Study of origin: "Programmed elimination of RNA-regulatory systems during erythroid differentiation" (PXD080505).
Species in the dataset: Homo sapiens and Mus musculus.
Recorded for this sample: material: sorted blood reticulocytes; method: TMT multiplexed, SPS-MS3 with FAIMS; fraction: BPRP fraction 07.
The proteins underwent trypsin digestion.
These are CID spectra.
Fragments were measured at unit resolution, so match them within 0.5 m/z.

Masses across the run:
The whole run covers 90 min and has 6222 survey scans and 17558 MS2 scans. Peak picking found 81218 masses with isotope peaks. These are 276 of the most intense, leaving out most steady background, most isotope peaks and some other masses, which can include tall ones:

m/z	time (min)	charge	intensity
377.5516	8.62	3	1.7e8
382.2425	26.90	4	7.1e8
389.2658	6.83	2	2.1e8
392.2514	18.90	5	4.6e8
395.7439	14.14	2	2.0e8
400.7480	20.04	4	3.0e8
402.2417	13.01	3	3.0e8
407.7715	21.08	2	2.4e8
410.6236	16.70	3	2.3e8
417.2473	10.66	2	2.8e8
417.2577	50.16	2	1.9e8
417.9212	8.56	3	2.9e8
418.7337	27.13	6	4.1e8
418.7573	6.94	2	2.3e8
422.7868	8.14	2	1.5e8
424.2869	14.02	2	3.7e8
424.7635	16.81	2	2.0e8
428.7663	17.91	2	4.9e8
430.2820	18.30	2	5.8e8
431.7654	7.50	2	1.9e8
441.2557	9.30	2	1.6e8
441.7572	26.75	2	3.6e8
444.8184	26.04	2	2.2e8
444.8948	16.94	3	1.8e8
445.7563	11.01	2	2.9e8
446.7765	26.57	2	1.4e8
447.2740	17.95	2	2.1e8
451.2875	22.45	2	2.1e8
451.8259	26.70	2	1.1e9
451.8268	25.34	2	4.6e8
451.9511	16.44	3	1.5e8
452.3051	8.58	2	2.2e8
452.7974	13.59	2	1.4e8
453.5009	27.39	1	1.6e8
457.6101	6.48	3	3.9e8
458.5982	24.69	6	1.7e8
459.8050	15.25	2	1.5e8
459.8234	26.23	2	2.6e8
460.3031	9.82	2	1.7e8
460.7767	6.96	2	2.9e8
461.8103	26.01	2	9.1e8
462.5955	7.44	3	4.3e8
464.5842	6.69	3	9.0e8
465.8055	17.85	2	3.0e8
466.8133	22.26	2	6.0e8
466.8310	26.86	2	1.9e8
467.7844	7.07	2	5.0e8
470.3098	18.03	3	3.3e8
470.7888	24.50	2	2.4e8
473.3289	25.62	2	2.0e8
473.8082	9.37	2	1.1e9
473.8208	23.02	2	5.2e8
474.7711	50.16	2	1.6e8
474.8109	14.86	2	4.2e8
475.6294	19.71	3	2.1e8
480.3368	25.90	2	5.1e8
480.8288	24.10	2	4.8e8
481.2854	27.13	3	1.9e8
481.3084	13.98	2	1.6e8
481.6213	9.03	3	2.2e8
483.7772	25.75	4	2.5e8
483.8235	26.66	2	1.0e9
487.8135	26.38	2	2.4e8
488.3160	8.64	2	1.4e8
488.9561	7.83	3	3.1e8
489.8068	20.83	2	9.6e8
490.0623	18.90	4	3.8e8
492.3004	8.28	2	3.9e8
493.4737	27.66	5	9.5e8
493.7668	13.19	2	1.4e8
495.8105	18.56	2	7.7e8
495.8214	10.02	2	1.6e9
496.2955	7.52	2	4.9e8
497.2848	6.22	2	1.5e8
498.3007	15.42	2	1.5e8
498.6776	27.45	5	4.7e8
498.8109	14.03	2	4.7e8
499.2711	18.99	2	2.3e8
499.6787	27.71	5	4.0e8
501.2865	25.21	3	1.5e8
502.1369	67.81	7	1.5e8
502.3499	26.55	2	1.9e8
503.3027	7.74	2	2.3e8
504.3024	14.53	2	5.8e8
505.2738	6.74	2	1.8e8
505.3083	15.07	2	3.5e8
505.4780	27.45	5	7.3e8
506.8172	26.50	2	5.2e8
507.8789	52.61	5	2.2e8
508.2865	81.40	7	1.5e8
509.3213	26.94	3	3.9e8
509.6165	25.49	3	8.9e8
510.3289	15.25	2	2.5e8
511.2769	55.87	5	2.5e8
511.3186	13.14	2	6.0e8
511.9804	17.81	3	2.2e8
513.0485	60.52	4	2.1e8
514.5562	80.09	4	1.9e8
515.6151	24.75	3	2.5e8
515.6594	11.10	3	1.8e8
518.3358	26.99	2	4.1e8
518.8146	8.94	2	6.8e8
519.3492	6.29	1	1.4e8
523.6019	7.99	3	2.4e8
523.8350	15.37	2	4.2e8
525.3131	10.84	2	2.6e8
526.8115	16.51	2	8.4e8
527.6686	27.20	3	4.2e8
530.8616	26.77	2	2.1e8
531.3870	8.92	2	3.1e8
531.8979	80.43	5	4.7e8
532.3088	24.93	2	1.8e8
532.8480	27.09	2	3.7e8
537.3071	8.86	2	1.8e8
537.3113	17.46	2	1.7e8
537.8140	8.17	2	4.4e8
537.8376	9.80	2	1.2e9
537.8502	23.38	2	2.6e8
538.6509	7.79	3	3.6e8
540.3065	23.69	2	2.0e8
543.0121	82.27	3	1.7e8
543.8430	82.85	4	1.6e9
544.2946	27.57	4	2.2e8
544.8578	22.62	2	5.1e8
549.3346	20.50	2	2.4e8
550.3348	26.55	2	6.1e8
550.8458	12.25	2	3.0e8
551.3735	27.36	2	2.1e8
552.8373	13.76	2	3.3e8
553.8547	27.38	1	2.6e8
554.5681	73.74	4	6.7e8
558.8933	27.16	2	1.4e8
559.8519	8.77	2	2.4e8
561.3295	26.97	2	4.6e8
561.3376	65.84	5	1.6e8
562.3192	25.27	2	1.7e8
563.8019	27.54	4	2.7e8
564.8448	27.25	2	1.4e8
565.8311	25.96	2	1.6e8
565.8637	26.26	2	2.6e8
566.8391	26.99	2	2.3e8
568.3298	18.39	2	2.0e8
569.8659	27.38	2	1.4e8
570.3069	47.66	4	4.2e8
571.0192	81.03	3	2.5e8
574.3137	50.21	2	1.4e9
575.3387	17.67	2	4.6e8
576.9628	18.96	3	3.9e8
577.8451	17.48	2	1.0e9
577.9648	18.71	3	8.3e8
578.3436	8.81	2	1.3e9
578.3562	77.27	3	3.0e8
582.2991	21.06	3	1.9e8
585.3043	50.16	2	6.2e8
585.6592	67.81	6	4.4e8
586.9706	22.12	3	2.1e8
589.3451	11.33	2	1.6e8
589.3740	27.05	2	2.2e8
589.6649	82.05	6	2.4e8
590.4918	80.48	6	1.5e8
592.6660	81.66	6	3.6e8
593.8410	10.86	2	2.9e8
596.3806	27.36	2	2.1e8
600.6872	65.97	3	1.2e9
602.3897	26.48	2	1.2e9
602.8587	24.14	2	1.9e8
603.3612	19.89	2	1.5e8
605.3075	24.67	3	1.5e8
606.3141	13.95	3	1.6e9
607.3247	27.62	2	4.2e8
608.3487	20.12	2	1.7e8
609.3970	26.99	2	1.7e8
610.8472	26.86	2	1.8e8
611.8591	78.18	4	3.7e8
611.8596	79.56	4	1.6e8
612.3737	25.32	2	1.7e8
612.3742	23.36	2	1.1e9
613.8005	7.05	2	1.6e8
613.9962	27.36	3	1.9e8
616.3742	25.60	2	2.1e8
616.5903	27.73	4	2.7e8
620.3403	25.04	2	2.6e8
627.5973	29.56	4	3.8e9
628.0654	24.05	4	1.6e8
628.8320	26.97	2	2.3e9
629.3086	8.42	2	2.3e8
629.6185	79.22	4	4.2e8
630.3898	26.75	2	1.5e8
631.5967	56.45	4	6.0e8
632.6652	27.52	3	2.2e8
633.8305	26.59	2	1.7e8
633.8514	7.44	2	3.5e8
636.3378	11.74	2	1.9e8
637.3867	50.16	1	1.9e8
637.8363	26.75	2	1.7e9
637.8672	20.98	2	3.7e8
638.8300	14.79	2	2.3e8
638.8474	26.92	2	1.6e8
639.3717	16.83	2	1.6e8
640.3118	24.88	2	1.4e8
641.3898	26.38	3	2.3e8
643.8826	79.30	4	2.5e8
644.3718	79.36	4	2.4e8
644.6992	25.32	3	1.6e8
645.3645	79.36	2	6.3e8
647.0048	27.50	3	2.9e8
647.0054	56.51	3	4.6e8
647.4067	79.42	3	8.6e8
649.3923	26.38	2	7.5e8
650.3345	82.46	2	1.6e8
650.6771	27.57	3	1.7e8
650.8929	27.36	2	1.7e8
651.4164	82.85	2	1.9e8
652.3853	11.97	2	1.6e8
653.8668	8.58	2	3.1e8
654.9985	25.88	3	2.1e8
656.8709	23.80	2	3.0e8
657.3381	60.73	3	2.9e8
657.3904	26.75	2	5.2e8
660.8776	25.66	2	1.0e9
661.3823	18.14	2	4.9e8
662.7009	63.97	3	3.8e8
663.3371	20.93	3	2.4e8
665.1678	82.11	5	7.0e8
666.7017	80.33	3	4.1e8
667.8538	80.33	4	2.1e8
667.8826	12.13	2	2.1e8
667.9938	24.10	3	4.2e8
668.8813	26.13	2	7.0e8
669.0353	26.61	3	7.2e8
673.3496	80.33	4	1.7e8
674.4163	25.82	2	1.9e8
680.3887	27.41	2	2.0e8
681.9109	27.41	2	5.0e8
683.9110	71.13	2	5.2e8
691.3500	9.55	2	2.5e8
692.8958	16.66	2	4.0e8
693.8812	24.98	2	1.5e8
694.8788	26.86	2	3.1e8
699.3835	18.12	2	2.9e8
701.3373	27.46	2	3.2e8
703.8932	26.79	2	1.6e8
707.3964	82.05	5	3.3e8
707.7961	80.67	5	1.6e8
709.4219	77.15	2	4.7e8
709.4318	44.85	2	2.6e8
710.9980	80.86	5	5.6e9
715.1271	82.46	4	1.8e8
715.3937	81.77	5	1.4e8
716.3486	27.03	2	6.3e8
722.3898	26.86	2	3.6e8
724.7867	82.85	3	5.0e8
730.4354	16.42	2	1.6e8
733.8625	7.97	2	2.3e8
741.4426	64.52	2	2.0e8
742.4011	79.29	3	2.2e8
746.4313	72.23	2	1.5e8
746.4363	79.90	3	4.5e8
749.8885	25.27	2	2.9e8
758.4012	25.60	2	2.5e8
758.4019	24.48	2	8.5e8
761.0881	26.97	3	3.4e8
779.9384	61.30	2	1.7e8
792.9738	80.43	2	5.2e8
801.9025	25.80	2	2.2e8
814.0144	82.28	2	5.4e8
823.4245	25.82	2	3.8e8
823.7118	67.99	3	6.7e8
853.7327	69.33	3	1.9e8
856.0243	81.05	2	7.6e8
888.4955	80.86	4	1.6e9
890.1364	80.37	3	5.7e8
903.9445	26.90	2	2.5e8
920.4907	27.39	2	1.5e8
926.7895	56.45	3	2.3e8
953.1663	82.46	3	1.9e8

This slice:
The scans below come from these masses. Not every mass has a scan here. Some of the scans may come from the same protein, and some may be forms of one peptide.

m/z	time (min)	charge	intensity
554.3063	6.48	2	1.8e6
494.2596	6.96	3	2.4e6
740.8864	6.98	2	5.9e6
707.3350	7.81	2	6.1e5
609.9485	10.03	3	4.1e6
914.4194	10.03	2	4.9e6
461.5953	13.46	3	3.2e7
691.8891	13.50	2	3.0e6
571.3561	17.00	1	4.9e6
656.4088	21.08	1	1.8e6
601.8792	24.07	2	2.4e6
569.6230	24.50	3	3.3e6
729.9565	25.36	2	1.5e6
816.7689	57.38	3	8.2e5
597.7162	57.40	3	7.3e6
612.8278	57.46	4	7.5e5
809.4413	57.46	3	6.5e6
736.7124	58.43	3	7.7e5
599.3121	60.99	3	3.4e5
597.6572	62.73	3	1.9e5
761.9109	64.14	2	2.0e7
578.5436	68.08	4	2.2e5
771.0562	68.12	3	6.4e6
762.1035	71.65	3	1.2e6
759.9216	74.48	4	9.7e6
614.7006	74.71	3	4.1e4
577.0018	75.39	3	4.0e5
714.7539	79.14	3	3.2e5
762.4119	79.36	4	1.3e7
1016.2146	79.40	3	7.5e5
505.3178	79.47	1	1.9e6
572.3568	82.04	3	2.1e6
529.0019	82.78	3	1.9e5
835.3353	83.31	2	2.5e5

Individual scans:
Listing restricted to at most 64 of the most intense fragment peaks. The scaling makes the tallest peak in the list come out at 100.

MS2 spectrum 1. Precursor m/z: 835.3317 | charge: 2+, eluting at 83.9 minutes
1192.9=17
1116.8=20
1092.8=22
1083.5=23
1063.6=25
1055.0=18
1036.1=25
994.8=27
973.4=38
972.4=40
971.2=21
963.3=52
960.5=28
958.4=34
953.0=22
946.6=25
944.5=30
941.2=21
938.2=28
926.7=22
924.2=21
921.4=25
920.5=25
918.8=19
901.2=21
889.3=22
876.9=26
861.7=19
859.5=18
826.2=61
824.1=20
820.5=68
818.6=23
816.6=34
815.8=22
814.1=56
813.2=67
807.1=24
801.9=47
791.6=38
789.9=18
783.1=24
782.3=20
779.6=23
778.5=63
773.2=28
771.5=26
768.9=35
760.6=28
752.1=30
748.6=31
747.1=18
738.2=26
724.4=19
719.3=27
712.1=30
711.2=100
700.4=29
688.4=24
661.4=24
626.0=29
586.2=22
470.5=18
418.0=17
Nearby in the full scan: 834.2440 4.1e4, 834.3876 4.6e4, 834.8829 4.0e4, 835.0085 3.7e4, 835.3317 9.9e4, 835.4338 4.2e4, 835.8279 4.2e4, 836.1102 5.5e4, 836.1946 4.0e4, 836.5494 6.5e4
Proposed peptide: unassigned

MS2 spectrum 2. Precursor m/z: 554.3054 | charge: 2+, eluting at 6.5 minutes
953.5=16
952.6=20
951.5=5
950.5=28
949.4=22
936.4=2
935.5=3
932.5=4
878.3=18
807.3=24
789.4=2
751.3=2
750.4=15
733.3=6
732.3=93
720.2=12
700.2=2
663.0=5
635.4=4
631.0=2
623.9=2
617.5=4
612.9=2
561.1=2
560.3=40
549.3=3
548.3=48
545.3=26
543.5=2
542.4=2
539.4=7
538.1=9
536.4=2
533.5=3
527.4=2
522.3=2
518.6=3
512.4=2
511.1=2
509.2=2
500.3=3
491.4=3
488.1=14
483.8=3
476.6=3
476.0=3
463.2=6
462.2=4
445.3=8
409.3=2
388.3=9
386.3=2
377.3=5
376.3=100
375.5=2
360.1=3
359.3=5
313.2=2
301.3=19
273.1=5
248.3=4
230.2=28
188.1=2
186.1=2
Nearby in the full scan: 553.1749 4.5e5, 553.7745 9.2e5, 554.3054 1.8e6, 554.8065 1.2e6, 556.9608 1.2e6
Proposed peptide: [TMT6plex]-ASGDGDK[TMT6plex]
Assignment confidence: 0.99
Source protein: Aspartate aminotransferase, mitochondrial (Got2, P05202)
Explained peaks:
a1	273.1
b1	301.3
y1-NH3	359.3
y1	376.3
y1+i	377.3
b2	388.3
b3	445.3
y2	491.4
b4-H2O	542.4
parent-H2O^2	545.3
y3	548.3
y3+i	549.3
b4	560.3
b4+i	561.1
y5	720.2
b6	732.3
b6+i	733.3
y6-H2O	789.4
y6	807.3

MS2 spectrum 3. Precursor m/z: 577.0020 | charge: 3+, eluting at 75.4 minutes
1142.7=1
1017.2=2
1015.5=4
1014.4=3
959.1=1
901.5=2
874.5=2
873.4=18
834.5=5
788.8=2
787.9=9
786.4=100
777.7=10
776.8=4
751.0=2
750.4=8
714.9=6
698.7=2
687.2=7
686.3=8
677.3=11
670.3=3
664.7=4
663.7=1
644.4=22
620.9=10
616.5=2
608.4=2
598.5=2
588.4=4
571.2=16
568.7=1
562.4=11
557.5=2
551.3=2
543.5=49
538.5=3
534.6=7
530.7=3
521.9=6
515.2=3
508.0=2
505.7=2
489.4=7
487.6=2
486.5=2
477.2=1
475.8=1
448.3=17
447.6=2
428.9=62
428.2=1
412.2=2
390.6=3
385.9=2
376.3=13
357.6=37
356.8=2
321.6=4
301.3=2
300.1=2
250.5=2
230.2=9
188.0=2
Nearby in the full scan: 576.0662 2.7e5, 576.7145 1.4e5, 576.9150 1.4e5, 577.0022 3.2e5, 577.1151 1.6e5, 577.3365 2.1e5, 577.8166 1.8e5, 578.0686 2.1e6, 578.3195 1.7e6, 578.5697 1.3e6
Proposed peptide: [TMT6plex]-ATLENDFVVLK[TMT6plex] with a sodium ion in place of a proton (+21.982 Da) (unlocalised)
Assignment confidence: 0.90
Source protein: Keratin, type II cytoskeletal 78 (KRT78, Q8N1N4, Homo sapiens) (or a close relative), a common contaminant
Explained peaks:
y1	376.3
b6^2	448.3
y2	489.4
b7^2	521.9
y7^2	543.5
b8-H2O^2	562.4
y3	588.4
b9^2	620.9
b4	644.4
b10^2	677.3
y10^2	714.9
y5	834.5

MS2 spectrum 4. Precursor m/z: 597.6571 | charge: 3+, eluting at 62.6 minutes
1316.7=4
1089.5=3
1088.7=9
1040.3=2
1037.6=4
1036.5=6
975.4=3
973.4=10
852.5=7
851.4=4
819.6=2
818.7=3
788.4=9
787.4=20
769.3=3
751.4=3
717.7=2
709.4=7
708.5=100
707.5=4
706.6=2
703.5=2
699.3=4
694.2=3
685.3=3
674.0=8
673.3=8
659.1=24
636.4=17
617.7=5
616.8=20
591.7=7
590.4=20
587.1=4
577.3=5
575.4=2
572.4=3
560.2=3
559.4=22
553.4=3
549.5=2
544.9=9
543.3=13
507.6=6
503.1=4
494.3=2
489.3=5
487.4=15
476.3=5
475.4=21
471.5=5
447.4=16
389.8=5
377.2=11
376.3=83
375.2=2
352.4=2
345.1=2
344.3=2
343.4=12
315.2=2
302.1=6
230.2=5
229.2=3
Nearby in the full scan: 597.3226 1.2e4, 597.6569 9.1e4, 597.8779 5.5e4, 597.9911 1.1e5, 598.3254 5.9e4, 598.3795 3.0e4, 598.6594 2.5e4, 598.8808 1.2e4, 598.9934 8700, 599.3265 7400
Proposed peptide: [TMT6plex]-VEEEAWDLDVK[TMT6plex]
Assignment confidence: 0.99
Source protein: Rho guanine nucleotide exchange factor 40 (Arhgef40, Q3UPH7)
Explained peaks:
y4^2	352.4
y1	376.3
y1+i	377.2
y2	475.4
y2+i	476.3
b6^2	487.4
b7^2	544.9
a3	559.4
y3-H2O	572.4
y3	590.4
b9^2	659.1
y4	703.5
b10^2	708.5
b5	787.4
b5+i	788.4
b6	973.4
b7	1088.7
b7+i	1089.5

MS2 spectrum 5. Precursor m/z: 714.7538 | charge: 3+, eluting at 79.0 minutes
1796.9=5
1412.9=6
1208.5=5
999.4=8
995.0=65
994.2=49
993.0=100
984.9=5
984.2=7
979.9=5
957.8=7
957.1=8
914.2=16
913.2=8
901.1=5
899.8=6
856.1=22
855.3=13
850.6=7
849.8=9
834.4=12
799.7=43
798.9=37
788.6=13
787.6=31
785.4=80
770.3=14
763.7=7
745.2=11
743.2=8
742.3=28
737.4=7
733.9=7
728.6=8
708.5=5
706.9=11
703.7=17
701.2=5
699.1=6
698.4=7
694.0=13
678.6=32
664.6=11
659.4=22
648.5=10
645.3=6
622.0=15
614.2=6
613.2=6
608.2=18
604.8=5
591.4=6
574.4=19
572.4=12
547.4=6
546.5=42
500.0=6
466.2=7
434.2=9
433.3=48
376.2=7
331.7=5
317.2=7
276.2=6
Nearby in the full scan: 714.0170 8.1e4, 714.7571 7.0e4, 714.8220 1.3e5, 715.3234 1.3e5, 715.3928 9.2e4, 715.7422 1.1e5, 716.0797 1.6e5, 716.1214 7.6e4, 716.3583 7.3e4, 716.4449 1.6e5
Proposed peptide: [TMT6plex]-SQEGRPMQVIGALIGK[TMT6plex]
Assignment confidence: 0.99
Source protein: COP9 signalosome complex subunit 6 (Cops6, O88545)
Explained peaks:
b1	317.2
y1	376.2
y2	433.3
y2+i	434.2
y3	546.5
y3+i	547.4
b8^2	572.4
b3	574.4
b9^2	622.0
y4	659.4
y11^2 or b10^2	678.6
b11^2	706.9
b12^2	742.3
y13^2	785.4
y6 or b5	787.6
b13^2	798.9
y14^2	849.8
b14^2	855.3
b11	1412.9

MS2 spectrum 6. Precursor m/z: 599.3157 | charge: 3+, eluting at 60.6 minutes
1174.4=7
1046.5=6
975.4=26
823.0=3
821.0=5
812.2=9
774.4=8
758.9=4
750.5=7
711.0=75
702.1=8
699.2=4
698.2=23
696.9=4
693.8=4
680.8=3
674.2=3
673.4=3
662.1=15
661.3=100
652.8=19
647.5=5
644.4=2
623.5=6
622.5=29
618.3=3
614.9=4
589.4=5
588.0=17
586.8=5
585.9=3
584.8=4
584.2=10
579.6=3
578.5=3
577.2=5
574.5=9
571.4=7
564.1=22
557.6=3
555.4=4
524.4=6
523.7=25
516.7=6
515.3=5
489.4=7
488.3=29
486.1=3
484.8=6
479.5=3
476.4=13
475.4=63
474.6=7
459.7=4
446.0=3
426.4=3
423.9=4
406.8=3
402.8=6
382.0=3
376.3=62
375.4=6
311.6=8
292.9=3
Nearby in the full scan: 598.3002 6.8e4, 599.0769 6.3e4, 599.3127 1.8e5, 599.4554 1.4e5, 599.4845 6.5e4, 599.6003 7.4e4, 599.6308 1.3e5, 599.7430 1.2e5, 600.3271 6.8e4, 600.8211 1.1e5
Proposed peptide: HGDQFNLYAQFVK[TMT6plex]
Assignment confidence: 0.99
Source protein: Rho guanine nucleotide exchange factor 40 (Arhgef40, Q3UPH7)
Explained peaks:
y1	376.3
b7^2	406.8
y2	475.4
y2+i	476.4
b8^2	488.3
b9^2	523.7
b10^2	588.0
y3	622.5
y3+i	623.5
b11^2	661.3
b12-H2O^2	702.1
b12^2	711.0
y4	750.5
b8	975.4
b9	1046.5

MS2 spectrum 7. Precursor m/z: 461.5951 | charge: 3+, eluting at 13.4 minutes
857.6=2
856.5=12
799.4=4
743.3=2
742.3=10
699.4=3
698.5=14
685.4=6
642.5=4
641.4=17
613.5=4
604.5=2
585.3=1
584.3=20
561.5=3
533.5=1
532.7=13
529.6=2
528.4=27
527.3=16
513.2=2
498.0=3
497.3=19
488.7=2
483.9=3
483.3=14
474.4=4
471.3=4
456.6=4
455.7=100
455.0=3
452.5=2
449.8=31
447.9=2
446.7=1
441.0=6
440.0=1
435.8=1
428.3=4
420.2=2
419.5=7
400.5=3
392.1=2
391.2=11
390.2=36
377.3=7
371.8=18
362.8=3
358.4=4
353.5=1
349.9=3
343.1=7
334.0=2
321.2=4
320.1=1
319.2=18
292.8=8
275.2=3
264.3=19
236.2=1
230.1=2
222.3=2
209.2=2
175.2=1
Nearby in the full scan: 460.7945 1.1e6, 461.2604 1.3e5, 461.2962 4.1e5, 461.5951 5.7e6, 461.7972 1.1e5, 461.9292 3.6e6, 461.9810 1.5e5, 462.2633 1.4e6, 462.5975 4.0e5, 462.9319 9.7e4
Proposed peptide: [TMT6plex]-QLGLGTGHAGSR
Assignment confidence: 0.99
Source protein: E3 ubiquitin-protein ligase TRIM58 (Trim58, Q5NCC9)
Explained peaks:
y5^2	264.3
y6^2	292.8
y3	319.2
b1	358.4
y8^2	371.8
y4	390.2
y4+i	391.2
y9^2	428.3
parent-H2O^3	455.7
b2	471.3
b8^2	497.3
y11^2	513.2
y5	527.3
b3	528.4
b9^2	532.7
b10^2	561.5
y6	584.3
y6+i	585.3
b4	641.4
b4+i	642.5
y7	685.4
b5	698.5
b5+i	699.4
y8	742.3
y8+i	743.3
b7	856.5
b7+i	857.6

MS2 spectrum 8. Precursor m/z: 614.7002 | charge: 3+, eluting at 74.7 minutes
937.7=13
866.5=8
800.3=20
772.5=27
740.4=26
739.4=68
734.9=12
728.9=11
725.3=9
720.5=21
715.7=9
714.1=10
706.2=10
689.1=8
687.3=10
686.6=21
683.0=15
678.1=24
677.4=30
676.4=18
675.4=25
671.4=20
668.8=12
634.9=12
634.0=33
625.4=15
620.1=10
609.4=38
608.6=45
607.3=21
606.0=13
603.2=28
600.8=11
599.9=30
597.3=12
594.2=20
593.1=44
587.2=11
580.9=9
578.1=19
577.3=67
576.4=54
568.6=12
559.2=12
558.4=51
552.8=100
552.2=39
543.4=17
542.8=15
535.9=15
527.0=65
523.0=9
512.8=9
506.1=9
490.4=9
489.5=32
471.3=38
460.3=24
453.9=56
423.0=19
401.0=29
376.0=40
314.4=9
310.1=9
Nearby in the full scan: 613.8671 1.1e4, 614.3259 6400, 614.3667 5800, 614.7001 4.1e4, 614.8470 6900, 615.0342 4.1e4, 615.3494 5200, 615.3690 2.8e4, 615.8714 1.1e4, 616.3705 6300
Proposed peptide: not identified

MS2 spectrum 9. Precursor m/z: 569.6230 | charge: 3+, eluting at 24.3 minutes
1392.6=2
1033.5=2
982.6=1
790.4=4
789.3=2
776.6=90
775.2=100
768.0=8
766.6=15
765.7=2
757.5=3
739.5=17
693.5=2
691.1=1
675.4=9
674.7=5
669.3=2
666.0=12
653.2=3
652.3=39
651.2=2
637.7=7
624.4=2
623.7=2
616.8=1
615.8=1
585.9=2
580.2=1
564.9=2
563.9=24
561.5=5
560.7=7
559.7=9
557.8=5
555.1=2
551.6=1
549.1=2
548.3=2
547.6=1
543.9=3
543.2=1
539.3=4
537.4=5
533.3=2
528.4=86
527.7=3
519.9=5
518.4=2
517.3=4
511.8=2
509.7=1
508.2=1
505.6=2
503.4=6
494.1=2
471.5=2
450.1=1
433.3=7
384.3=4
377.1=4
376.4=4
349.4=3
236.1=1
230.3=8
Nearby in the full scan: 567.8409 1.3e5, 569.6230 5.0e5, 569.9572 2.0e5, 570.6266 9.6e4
Proposed peptide: no confident match

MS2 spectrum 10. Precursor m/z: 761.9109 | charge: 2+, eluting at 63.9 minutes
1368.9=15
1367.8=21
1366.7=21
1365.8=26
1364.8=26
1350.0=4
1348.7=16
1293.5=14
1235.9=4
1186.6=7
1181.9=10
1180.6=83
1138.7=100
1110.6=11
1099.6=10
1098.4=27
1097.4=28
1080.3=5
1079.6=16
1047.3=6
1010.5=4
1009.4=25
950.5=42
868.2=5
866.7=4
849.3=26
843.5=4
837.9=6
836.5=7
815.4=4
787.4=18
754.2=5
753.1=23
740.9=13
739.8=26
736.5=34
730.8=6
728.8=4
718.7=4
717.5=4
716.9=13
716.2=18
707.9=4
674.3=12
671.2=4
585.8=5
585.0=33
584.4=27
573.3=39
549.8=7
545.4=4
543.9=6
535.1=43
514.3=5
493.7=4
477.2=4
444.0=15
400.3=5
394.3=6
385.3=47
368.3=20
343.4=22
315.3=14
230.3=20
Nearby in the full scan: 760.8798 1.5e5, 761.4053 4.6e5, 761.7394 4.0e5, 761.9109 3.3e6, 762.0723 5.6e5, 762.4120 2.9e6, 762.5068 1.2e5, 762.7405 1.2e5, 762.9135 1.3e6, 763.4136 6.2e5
Proposed peptide: [TMT6plex]-ITEYLC[Carbamidomethyl]EPLR
Assignment confidence: 0.99
Source protein: AP-1 complex subunit beta-1 (Ap1b1, O35643) (or a close relative)
Explained peaks:
a1	315.3
b1	343.4
y3-NH3	368.3
y3	385.3
y6^2	394.3
y4	514.3
a3	545.4
b3	573.3
y5	674.3
b4	736.5
parent-H2O^2	753.1
y6	787.4
b5	849.3
y7	950.5
b6	1009.4
b6+i	1010.5
y8	1079.6
a7	1110.6
b7	1138.7
y9	1180.6
b9	1348.7

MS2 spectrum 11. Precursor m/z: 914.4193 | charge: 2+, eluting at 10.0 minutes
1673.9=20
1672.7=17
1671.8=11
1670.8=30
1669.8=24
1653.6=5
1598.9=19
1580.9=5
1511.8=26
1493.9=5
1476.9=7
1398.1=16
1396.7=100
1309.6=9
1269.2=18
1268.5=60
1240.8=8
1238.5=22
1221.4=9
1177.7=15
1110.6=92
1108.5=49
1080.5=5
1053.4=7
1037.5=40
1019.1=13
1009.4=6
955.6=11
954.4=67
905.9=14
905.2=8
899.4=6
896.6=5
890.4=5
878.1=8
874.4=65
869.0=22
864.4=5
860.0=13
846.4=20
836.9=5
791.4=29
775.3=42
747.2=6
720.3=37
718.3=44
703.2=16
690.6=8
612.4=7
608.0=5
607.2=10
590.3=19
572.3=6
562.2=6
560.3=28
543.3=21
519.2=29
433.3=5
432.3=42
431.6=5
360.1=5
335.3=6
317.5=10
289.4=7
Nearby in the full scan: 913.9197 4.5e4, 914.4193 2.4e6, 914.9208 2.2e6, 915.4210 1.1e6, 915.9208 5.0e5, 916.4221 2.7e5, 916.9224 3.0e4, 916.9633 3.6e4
Proposed peptide: [TMT6plex]-SDSAQGVYAC[Carbamidomethyl]PQC[Carbamidomethyl]R
Assignment confidence: 0.99
Source protein: E3 ubiquitin-protein ligase TRIM58 (Trim58, Q5NCC9)
Explained peaks:
a1	289.4
y2	335.3
b2	432.3
b2+i	433.3
b3	519.2
y4-NH3	543.3
y4	560.3
a4	562.2
b4-H2O	572.3
b4	590.3
y5-NH3	703.2
b5	718.3
y5	720.3
b6	775.3
y6	791.4
a7	846.4
b7	874.4
y7	954.4
y7+i	955.6
b8	1037.5
y8	1053.4
a9	1080.5
b9	1108.5
y9	1110.6
y10	1238.5
b10	1268.5
y11	1309.6
y12	1396.7
b12-NH3	1476.9
b12	1493.9
y13	1511.8
b13	1653.6

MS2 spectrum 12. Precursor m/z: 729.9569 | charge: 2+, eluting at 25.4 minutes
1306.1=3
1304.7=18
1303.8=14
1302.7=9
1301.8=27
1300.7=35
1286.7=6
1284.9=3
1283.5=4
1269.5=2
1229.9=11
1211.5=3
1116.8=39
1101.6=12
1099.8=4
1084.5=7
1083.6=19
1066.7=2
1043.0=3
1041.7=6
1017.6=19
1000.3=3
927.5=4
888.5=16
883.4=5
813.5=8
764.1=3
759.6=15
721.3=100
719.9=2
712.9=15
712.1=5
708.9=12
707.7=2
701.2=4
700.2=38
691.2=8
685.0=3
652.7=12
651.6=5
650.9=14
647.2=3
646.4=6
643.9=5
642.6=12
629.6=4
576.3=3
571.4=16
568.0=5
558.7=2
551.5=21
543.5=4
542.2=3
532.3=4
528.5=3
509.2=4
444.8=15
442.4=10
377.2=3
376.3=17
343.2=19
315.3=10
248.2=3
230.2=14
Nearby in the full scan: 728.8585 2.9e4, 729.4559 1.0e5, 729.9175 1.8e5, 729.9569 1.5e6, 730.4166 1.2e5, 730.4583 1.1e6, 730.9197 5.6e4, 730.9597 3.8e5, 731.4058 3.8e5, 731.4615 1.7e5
Proposed peptide: [TMT6plex]-IVEEINRK[TMT6plex]
Assignment confidence: 0.99
Source protein: Fermitin family homolog 3 (Fermt3, Q8K1B8)
Explained peaks:
a1	315.3
b1	343.2
y1	376.3
y1+i	377.2
b2	442.4
y5^2	444.8
y2	532.3
a3	543.5
b3	571.4
y3	646.4
y3+i	647.2
b4	700.2
b4+i	701.2
parent-H2O^2	721.3
y4	759.6
b5	813.5
y5	888.5
b6	927.5
y6	1017.6
b7-NH3	1066.7
b7	1083.6
b7+i	1084.5
y7	1116.8

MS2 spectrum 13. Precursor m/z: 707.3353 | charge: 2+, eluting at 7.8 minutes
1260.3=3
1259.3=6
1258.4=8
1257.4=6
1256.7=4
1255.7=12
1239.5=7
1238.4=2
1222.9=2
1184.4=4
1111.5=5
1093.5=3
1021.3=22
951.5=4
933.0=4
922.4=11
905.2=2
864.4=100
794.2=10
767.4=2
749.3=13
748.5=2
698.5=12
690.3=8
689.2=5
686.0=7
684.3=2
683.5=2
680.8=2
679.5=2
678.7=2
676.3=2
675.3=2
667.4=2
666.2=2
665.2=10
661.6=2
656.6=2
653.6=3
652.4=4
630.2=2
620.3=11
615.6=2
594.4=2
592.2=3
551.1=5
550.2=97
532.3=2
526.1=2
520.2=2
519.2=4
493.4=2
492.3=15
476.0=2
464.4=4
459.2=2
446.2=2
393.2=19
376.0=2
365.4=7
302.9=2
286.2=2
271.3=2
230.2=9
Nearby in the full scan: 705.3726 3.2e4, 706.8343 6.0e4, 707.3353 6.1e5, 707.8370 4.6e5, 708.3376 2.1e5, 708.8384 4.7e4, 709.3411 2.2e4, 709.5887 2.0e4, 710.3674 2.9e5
Proposed peptide: [TMT6plex]-YVQEDSC[Carbamidomethyl]QR
Assignment confidence: 0.99
Source protein: Myotubularin-related protein 12 (Mtmr12, Q80TA6)
Explained peaks:
b1	393.2
y3-NH3	446.2
a2	464.4
b2	492.3
b2+i	493.4
y4-H2O	532.3
y4	550.2
y4+i	551.1
a3	592.2
b3	620.3
y5	665.2
y5+i	666.2
parent-H2O^2	698.5
b4	749.3
y6	794.2
b5	864.4
y7	922.4
b6	951.5
y8	1021.3
b7-H2O	1093.5
b7	1111.5
b8	1239.5

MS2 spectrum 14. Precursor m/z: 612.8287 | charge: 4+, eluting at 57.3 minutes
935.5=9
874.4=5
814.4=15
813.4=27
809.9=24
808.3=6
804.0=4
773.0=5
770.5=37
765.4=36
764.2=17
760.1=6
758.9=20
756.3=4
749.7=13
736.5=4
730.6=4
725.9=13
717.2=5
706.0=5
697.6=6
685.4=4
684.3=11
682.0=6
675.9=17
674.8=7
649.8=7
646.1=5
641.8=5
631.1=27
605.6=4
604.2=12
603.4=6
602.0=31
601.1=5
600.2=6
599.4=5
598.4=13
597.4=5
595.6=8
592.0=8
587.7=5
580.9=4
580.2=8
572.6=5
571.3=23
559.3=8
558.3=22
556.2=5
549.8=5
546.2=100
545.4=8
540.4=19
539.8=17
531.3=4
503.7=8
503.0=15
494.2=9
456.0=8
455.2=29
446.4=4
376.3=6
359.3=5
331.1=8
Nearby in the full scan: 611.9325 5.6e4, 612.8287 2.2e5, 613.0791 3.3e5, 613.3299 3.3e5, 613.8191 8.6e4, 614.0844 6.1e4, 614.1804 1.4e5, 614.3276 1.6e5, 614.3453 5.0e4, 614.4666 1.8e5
Proposed peptide: [TMT6plex]-EIVIEERPSQELTDLNGVR, carrying a sodium ion in place of a proton (+21.982 Da) at an undetermined site
Assignment confidence: 0.90
Source protein: Methylthioribose-1-phosphate isomerase (Mri1, Q9CQT1)
Explained peaks:
b1	359.3
y8^2 or b2-NH3	455.2
y13^3	503.0
y14^3	546.2
y5	558.3
y5+i	559.3
b3	571.3
b8^2	598.4
b9^2	641.8
y12^2	675.9
b4	684.3
b4+i	685.4
b10^2	706.0
b11^2	770.5
b5	813.4
b5+i	814.4

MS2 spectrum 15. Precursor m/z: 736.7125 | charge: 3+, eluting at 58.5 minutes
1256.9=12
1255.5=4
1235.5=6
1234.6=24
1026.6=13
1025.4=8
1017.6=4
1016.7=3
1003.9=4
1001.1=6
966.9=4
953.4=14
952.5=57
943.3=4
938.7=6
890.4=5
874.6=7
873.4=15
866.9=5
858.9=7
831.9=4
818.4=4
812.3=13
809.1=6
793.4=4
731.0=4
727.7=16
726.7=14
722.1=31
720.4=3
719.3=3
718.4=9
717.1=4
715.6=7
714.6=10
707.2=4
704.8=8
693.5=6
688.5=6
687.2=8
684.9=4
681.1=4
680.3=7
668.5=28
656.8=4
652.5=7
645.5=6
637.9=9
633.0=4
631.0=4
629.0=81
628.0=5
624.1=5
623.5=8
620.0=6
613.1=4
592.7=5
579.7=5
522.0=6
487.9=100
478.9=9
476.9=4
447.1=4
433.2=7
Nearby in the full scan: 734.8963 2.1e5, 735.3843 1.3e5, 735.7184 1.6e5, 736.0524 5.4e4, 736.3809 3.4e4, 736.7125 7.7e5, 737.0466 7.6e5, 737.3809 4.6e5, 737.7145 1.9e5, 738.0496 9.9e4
Proposed peptide: [TMT6plex]-TVTLGGDVFDPHGTLSGGAR + a sodium ion in place of a proton (+21.982 Da) (site open)
Assignment confidence: 0.40
Source protein: Structural maintenance of chromosomes protein 2 (Smc2, Q8CG48), if the peptide is right
Explained peaks:
y5	447.1
y10^2	476.9
b10^2	629.0
y13^2 or b11-H2O^2	668.5
y8	718.4
y8+i	719.3
b7	873.4
b7+i	874.6
y10	952.5
b19^2	1017.6

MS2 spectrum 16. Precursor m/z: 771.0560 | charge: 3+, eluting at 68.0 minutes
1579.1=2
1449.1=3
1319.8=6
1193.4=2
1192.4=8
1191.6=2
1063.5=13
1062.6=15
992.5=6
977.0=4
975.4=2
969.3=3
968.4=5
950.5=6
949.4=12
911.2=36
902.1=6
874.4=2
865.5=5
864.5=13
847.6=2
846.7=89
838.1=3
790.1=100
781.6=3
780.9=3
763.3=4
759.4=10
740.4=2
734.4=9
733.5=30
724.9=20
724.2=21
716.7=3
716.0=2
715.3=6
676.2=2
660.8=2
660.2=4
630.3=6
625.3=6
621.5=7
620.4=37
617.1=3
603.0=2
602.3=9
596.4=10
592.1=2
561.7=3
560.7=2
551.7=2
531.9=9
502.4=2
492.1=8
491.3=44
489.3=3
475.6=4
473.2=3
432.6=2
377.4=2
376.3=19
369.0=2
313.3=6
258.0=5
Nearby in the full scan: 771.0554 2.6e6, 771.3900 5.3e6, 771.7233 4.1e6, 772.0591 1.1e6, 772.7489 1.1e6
Proposed peptide: [TMT6plex]-TSEESWIEQQMLEDK[TMT6plex]
Assignment confidence: 0.99
Source protein: OTU domain-containing protein 5 (Otud5, Q3U2S4)
Explained peaks:
y1	376.3
y1+i	377.4
y2	491.3
y2+i	492.1
b7^2	531.9
b8^2	596.4
y3-H2O	602.3
y3	620.4
y3+i	621.5
y8^2	625.3
b4	676.2
b10^2	724.2
y4	733.5
y4+i	734.4
b5	763.3
b11-H2O^2	780.9
b11^2	790.1
b12^2	846.7
y5	864.5
y5+i	865.5
b13-H2O^2	902.1
b13^2	911.2
b6	949.4
b6+i	950.5
b14^2	968.4
y6	992.5
b7	1062.6
b8	1191.6
b9	1319.8

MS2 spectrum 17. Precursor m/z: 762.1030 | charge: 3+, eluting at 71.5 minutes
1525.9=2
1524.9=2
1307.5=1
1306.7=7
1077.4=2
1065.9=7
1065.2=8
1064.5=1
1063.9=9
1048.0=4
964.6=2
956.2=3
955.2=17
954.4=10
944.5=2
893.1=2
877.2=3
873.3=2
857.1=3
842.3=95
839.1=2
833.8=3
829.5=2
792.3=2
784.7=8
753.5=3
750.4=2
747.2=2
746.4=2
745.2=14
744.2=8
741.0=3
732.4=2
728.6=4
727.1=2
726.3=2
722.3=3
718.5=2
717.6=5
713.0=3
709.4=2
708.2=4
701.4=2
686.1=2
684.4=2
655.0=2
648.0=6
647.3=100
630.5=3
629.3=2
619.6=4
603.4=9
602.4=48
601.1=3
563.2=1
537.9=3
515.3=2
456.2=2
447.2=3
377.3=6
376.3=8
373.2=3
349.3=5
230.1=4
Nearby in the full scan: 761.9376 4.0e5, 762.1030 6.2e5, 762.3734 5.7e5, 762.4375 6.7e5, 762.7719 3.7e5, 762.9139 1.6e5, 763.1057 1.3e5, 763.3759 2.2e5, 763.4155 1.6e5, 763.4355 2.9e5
Proposed peptide: [TMT6plex]-FPNLQFAYK[TMT6plex]DPEK[TMT6plex]
Assignment confidence: 0.99
Source protein: Structural maintenance of chromosomes protein 2 (Smc2, Q8CG48)
Explained peaks:
a1	349.3
y1	376.3
y5^2	537.9
y3	602.4
y3+i	603.4
y6^2	619.6
b4	701.4
y8^2	728.6
b9^2	784.7
b5	829.5
b10^2	842.3
y12^2	954.4
b12^2	955.2

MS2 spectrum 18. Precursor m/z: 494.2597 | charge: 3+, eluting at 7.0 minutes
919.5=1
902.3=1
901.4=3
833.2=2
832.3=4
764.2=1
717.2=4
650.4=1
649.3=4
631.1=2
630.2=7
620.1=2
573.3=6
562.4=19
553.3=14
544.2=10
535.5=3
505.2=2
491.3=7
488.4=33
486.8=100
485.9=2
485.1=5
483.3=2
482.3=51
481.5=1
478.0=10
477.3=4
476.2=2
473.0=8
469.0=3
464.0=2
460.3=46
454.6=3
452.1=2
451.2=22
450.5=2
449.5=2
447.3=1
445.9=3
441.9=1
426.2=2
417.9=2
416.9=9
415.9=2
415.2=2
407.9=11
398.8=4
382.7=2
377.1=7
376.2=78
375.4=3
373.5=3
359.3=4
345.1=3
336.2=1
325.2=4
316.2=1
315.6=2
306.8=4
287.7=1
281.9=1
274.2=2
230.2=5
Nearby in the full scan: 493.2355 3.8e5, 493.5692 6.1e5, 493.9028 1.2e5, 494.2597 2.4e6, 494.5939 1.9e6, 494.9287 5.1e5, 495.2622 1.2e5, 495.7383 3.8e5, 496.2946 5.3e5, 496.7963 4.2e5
Proposed peptide: [TMT6plex]-GGAASGSDSADK[TMT6plex]
Assignment confidence: 0.99
Source protein: Peptidyl-prolyl cis-trans isomerase NIMA-interacting 4 (Pin4, Q9CWW6)
Explained peaks:
y1	376.2
y1+i	377.1
b8-H2O^2	407.9
b3	415.2
b8^2	416.9
b9-H2O^2	451.2
y7^2	454.6
b9^2	460.3
b10-H2O^2	486.8
parent-H2O^3	488.4
y2	491.3
b11-H2O^2 or y3-H2O	544.2
b11^2	553.3
y3	562.4
b5	573.3
y4	649.3
y4+i	650.4
b7	717.2
b8	832.3
b8+i	833.2
b9-H2O	901.4
b9-H2O+i	902.3

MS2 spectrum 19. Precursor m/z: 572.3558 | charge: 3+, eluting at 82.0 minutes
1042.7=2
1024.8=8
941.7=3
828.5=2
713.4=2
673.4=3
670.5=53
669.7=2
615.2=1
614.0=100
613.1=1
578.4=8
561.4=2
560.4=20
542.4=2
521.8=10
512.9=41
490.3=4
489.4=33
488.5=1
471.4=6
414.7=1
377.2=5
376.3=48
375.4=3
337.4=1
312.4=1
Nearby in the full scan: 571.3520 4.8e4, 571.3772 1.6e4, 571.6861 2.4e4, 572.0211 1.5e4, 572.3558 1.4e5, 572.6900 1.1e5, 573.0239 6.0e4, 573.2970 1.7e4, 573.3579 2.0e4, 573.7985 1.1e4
Proposed peptide: [TMT6plex]-LC[Carbamidomethyl]PIDITLALK[TMT6plex]
Assignment confidence: 0.99
Source protein: Eukaryotic translation initiation factor 2D (Eif2d, Q61211)
Explained peaks:
y1	376.3
y1+i	377.2
y2	489.4
y2+i	490.3
b7-H2O^2	512.9
b7^2	521.8
y3-H2O	542.4
y3	560.4
y3+i	561.4
b8^2	578.4
b9^2	614.0
b10^2	670.5
y4	673.4
b4	713.4
b5	828.5
b6	941.7

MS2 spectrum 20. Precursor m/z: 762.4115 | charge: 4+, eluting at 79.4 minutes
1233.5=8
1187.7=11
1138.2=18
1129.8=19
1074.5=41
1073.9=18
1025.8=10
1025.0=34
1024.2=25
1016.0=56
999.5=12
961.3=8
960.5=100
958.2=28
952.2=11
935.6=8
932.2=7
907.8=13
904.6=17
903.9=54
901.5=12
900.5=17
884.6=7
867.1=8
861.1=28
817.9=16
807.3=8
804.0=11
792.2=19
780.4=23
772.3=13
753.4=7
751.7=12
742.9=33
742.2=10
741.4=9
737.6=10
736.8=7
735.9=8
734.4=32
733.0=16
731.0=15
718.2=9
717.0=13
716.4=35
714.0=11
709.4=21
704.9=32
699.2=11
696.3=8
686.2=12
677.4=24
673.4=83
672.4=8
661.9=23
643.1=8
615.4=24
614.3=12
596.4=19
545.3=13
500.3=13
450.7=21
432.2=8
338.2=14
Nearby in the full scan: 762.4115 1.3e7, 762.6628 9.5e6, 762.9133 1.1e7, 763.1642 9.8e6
Proposed peptide: [TMT6plex]-DSLQVQVQGNQIHHLGQLLLEEYR
Assignment confidence: 0.99
Source protein: Eukaryotic translation initiation factor 2D (Eif2d, Q61211)
Explained peaks:
y2	338.2
b2	432.2
b3	545.3
y4	596.4
b4	673.4
y11^2	686.2
b17^3	704.9
y5	709.4
y18^3	716.4
b5	772.3
b19^3	780.4
b21^3	861.1
b6	900.5
b6+i	901.5
b22^3	903.9
b14^2	907.8
y15^2	932.2
y7	935.6
y16^2	960.5
b7	999.5
y17^2	1025.0
y18^2	1074.5
y19^2	1138.2
y20^2	1187.7
y10	1233.5

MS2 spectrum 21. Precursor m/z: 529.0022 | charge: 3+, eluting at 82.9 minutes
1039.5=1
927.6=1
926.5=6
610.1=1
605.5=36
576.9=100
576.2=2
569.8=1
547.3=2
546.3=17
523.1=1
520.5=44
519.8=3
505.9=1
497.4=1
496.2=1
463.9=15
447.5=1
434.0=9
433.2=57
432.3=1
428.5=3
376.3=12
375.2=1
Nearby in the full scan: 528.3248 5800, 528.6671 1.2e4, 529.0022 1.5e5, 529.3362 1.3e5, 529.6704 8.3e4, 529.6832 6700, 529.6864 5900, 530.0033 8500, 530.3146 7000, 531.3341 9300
Compared with scan 5, this peptide measures about 557.25 Da lighter. Shared peaks include that scan's y1, y2 and y3. Moved by the same mass, divided by the ion's charge: that scan's b11^2 to 428.5 (b6^2 here), b12^2 to 463.9 (b7^2 here), b13^2 to 520.5 (b8^2 here), b14^2 to 576.9 (b9^2 here).
Proposed peptide: [TMT6plex]-PMQVIGALIGK[TMT6plex]
Assignment confidence: 0.90
Source protein: COP9 signalosome complex subunit 6 (Cops6, O88545)
Explained peaks:
y1	376.3
b6^2	428.5
y2	433.2
b7^2	463.9
b8^2	520.5
y3	546.3
y3+i	547.3
b9^2	576.9
b10^2	605.5
b7	926.5
b7+i	927.6
b8	1039.5

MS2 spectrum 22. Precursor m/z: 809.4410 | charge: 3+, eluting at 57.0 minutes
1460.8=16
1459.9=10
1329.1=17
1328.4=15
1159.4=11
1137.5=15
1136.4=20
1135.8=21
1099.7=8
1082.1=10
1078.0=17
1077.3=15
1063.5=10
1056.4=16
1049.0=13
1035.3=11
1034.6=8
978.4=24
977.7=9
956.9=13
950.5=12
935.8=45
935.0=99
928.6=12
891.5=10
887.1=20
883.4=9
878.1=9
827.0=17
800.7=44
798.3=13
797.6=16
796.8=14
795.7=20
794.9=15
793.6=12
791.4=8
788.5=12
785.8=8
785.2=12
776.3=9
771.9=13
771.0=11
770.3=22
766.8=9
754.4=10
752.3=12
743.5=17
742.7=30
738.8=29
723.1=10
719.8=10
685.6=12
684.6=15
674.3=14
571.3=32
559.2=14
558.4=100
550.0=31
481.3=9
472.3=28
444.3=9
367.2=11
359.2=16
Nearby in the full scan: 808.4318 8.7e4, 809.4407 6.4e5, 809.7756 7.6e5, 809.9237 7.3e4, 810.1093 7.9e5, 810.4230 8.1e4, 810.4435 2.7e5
Compared with scan 14, the neutral mass is about 21.98 Da lighter. The peaks in common include scan 14's b1, b3, b4 and y5.
Proposed peptide: [TMT6plex]-EIVIEERPSQELTDLNGVR
Assignment confidence: 0.99
Source protein: Methylthioribose-1-phosphate isomerase (Mri1, Q9CQT1)
Explained peaks:
b1	359.2
a2 or y8^2	444.3
b2	472.3
b7^2	550.0
y5	558.4
y5+i	559.2
b3	571.3
b4	684.6
b12^2	827.0
y16^2	928.6
b14^2	935.0
y17^2	978.4
y18^2	1034.6
b16^2	1049.0
b17^2	1077.3

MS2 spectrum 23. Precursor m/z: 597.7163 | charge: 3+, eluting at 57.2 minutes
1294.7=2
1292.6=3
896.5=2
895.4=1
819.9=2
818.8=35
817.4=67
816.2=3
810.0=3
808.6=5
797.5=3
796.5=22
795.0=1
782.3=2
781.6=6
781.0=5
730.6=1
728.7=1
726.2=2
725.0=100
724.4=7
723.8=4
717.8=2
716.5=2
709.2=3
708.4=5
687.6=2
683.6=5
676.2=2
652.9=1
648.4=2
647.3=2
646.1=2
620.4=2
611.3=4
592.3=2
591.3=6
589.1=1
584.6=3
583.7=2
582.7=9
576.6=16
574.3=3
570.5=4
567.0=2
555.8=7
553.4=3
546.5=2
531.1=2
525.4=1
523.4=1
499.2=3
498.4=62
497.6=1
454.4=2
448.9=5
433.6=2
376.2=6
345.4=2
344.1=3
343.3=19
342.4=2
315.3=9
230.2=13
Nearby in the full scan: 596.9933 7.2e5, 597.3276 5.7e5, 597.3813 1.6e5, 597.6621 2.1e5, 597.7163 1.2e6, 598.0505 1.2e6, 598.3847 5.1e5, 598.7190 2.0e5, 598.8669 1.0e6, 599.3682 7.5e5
Proposed peptide: [TMT6plex]-IRAVGIVGIERK[TMT6plex] with a sodium ion in place of a proton (+21.982 Da); the site is not settled
Assignment confidence: 0.75
Not ruled out: [TMT6plex]-IRAVGIGVIERK[TMT6plex] with a sodium ion in place of a proton (+21.982 Da); the site is not settled (0.15)
Source protein: Vacuolar protein-sorting-associated protein 36 (VPS36, Q86VN1, Homo sapiens), if the peptide is right
Explained peaks, assuming the first:
a1	315.3
y3^2	342.4
b1	343.3
y1	376.2
b8^2	498.4
b3	570.5
y3	683.6
y11^2	725.0
y4	796.5
y4+i	797.5

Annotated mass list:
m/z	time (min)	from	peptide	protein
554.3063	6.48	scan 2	[TMT6plex]-ASGDGDK[TMT6plex]	Got2
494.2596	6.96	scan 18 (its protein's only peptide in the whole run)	[TMT6plex]-GGAASGSDSADK[TMT6plex]	Pin4 (rests on one peptide)
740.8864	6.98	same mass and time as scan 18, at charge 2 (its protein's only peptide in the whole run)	[TMT6plex]-GGAASGSDSADK[TMT6plex]	Pin4 (rests on one peptide)
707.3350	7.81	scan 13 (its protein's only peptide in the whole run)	[TMT6plex]-YVQEDSC[Carbamidomethyl]QR	Mtmr12 (rests on one peptide)
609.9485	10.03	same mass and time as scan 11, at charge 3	[TMT6plex]-SDSAQGVYAC[Carbamidomethyl]PQC[Carbamidomethyl]R	Trim58
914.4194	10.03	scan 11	[TMT6plex]-SDSAQGVYAC[Carbamidomethyl]PQC[Carbamidomethyl]R	Trim58
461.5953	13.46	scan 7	[TMT6plex]-QLGLGTGHAGSR	Trim58
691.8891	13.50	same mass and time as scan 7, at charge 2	[TMT6plex]-QLGLGTGHAGSR	Trim58
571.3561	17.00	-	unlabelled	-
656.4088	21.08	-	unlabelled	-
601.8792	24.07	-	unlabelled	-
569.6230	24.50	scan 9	unlabelled	-
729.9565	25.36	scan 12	[TMT6plex]-IVEEINRK[TMT6plex]	Fermt3
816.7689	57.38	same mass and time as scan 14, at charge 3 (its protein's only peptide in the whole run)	[TMT6plex]-EIVIEERPSQELTDLNGVR + a sodium ion in place of a proton (+21.982 Da) (site open)	Mri1 (rests on one peptide)
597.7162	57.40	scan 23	[TMT6plex]-IRAVGIVGIERK[TMT6plex] and a sodium ion in place of a proton (+21.982 Da), position not fixed by the fragments (uncertain)	VPS36, if the peptide is right
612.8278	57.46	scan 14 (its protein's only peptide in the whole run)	[TMT6plex]-EIVIEERPSQELTDLNGVR with a sodium ion in place of a proton (+21.982 Da) (unlocalised)	Mri1 (rests on one peptide)
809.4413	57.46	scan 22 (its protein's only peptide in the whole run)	[TMT6plex]-EIVIEERPSQELTDLNGVR	Mri1 (rests on one peptide)
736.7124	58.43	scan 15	[TMT6plex]-TVTLGGDVFDPHGTLSGGAR and a sodium ion in place of a proton (+21.982 Da), position not fixed by the fragments (only a guess)	Smc2, if the peptide is right
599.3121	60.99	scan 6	HGDQFNLYAQFVK[TMT6plex]	Arhgef40
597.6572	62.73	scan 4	[TMT6plex]-VEEEAWDLDVK[TMT6plex]	Arhgef40
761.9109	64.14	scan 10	[TMT6plex]-ITEYLC[Carbamidomethyl]EPLR	Ap1b1 (or a close relative)
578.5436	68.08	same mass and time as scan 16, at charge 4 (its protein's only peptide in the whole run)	[TMT6plex]-TSEESWIEQQMLEDK[TMT6plex]	Otud5 (rests on one peptide)
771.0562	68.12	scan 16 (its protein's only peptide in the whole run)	[TMT6plex]-TSEESWIEQQMLEDK[TMT6plex]	Otud5 (rests on one peptide)
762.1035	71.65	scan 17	[TMT6plex]-FPNLQFAYK[TMT6plex]DPEK[TMT6plex]	Smc2
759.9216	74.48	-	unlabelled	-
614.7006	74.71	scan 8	unlabelled	-
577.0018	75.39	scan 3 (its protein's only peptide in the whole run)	[TMT6plex]-ATLENDFVVLK[TMT6plex] and a sodium ion in place of a proton (+21.982 Da), position not fixed by the fragments	KRT78 of Homo sapiens (or a close relative), a contaminant (rests on one peptide)
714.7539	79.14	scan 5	[TMT6plex]-SQEGRPMQVIGALIGK[TMT6plex]	Cops6
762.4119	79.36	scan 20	[TMT6plex]-DSLQVQVQGNQIHHLGQLLLEEYR	Eif2d
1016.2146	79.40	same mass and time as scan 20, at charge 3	[TMT6plex]-DSLQVQVQGNQIHHLGQLLLEEYR	Eif2d
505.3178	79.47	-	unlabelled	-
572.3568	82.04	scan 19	[TMT6plex]-LC[Carbamidomethyl]PIDITLALK[TMT6plex]	Eif2d
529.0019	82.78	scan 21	[TMT6plex]-PMQVIGALIGK[TMT6plex]	Cops6
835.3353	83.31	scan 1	unlabelled	-

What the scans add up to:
- Scans 4 and 6: 2 peptides of Rho guanine nucleotide exchange factor 40 (Arhgef40, Q3UPH7). These scans cover residues 1160-1172 and 1446-1456 of its 1517 residues.
- Scans 5 and 21: 2 peptides of COP9 signalosome complex subunit 6 (Cops6, O88545). These scans cover residues 57-72 of its 324 residues.
- Scans 7 and 11: 2 peptides of E3 ubiquitin-protein ligase TRIM58 (Trim58, Q5NCC9). These scans cover residues 46-59 and 82-93 of its 485 residues.
- Scans 19 and 20: 2 peptides of Eukaryotic translation initiation factor 2D (Eif2d, Q61211). These scans cover residues 475-485 and 529-552 of its 570 residues.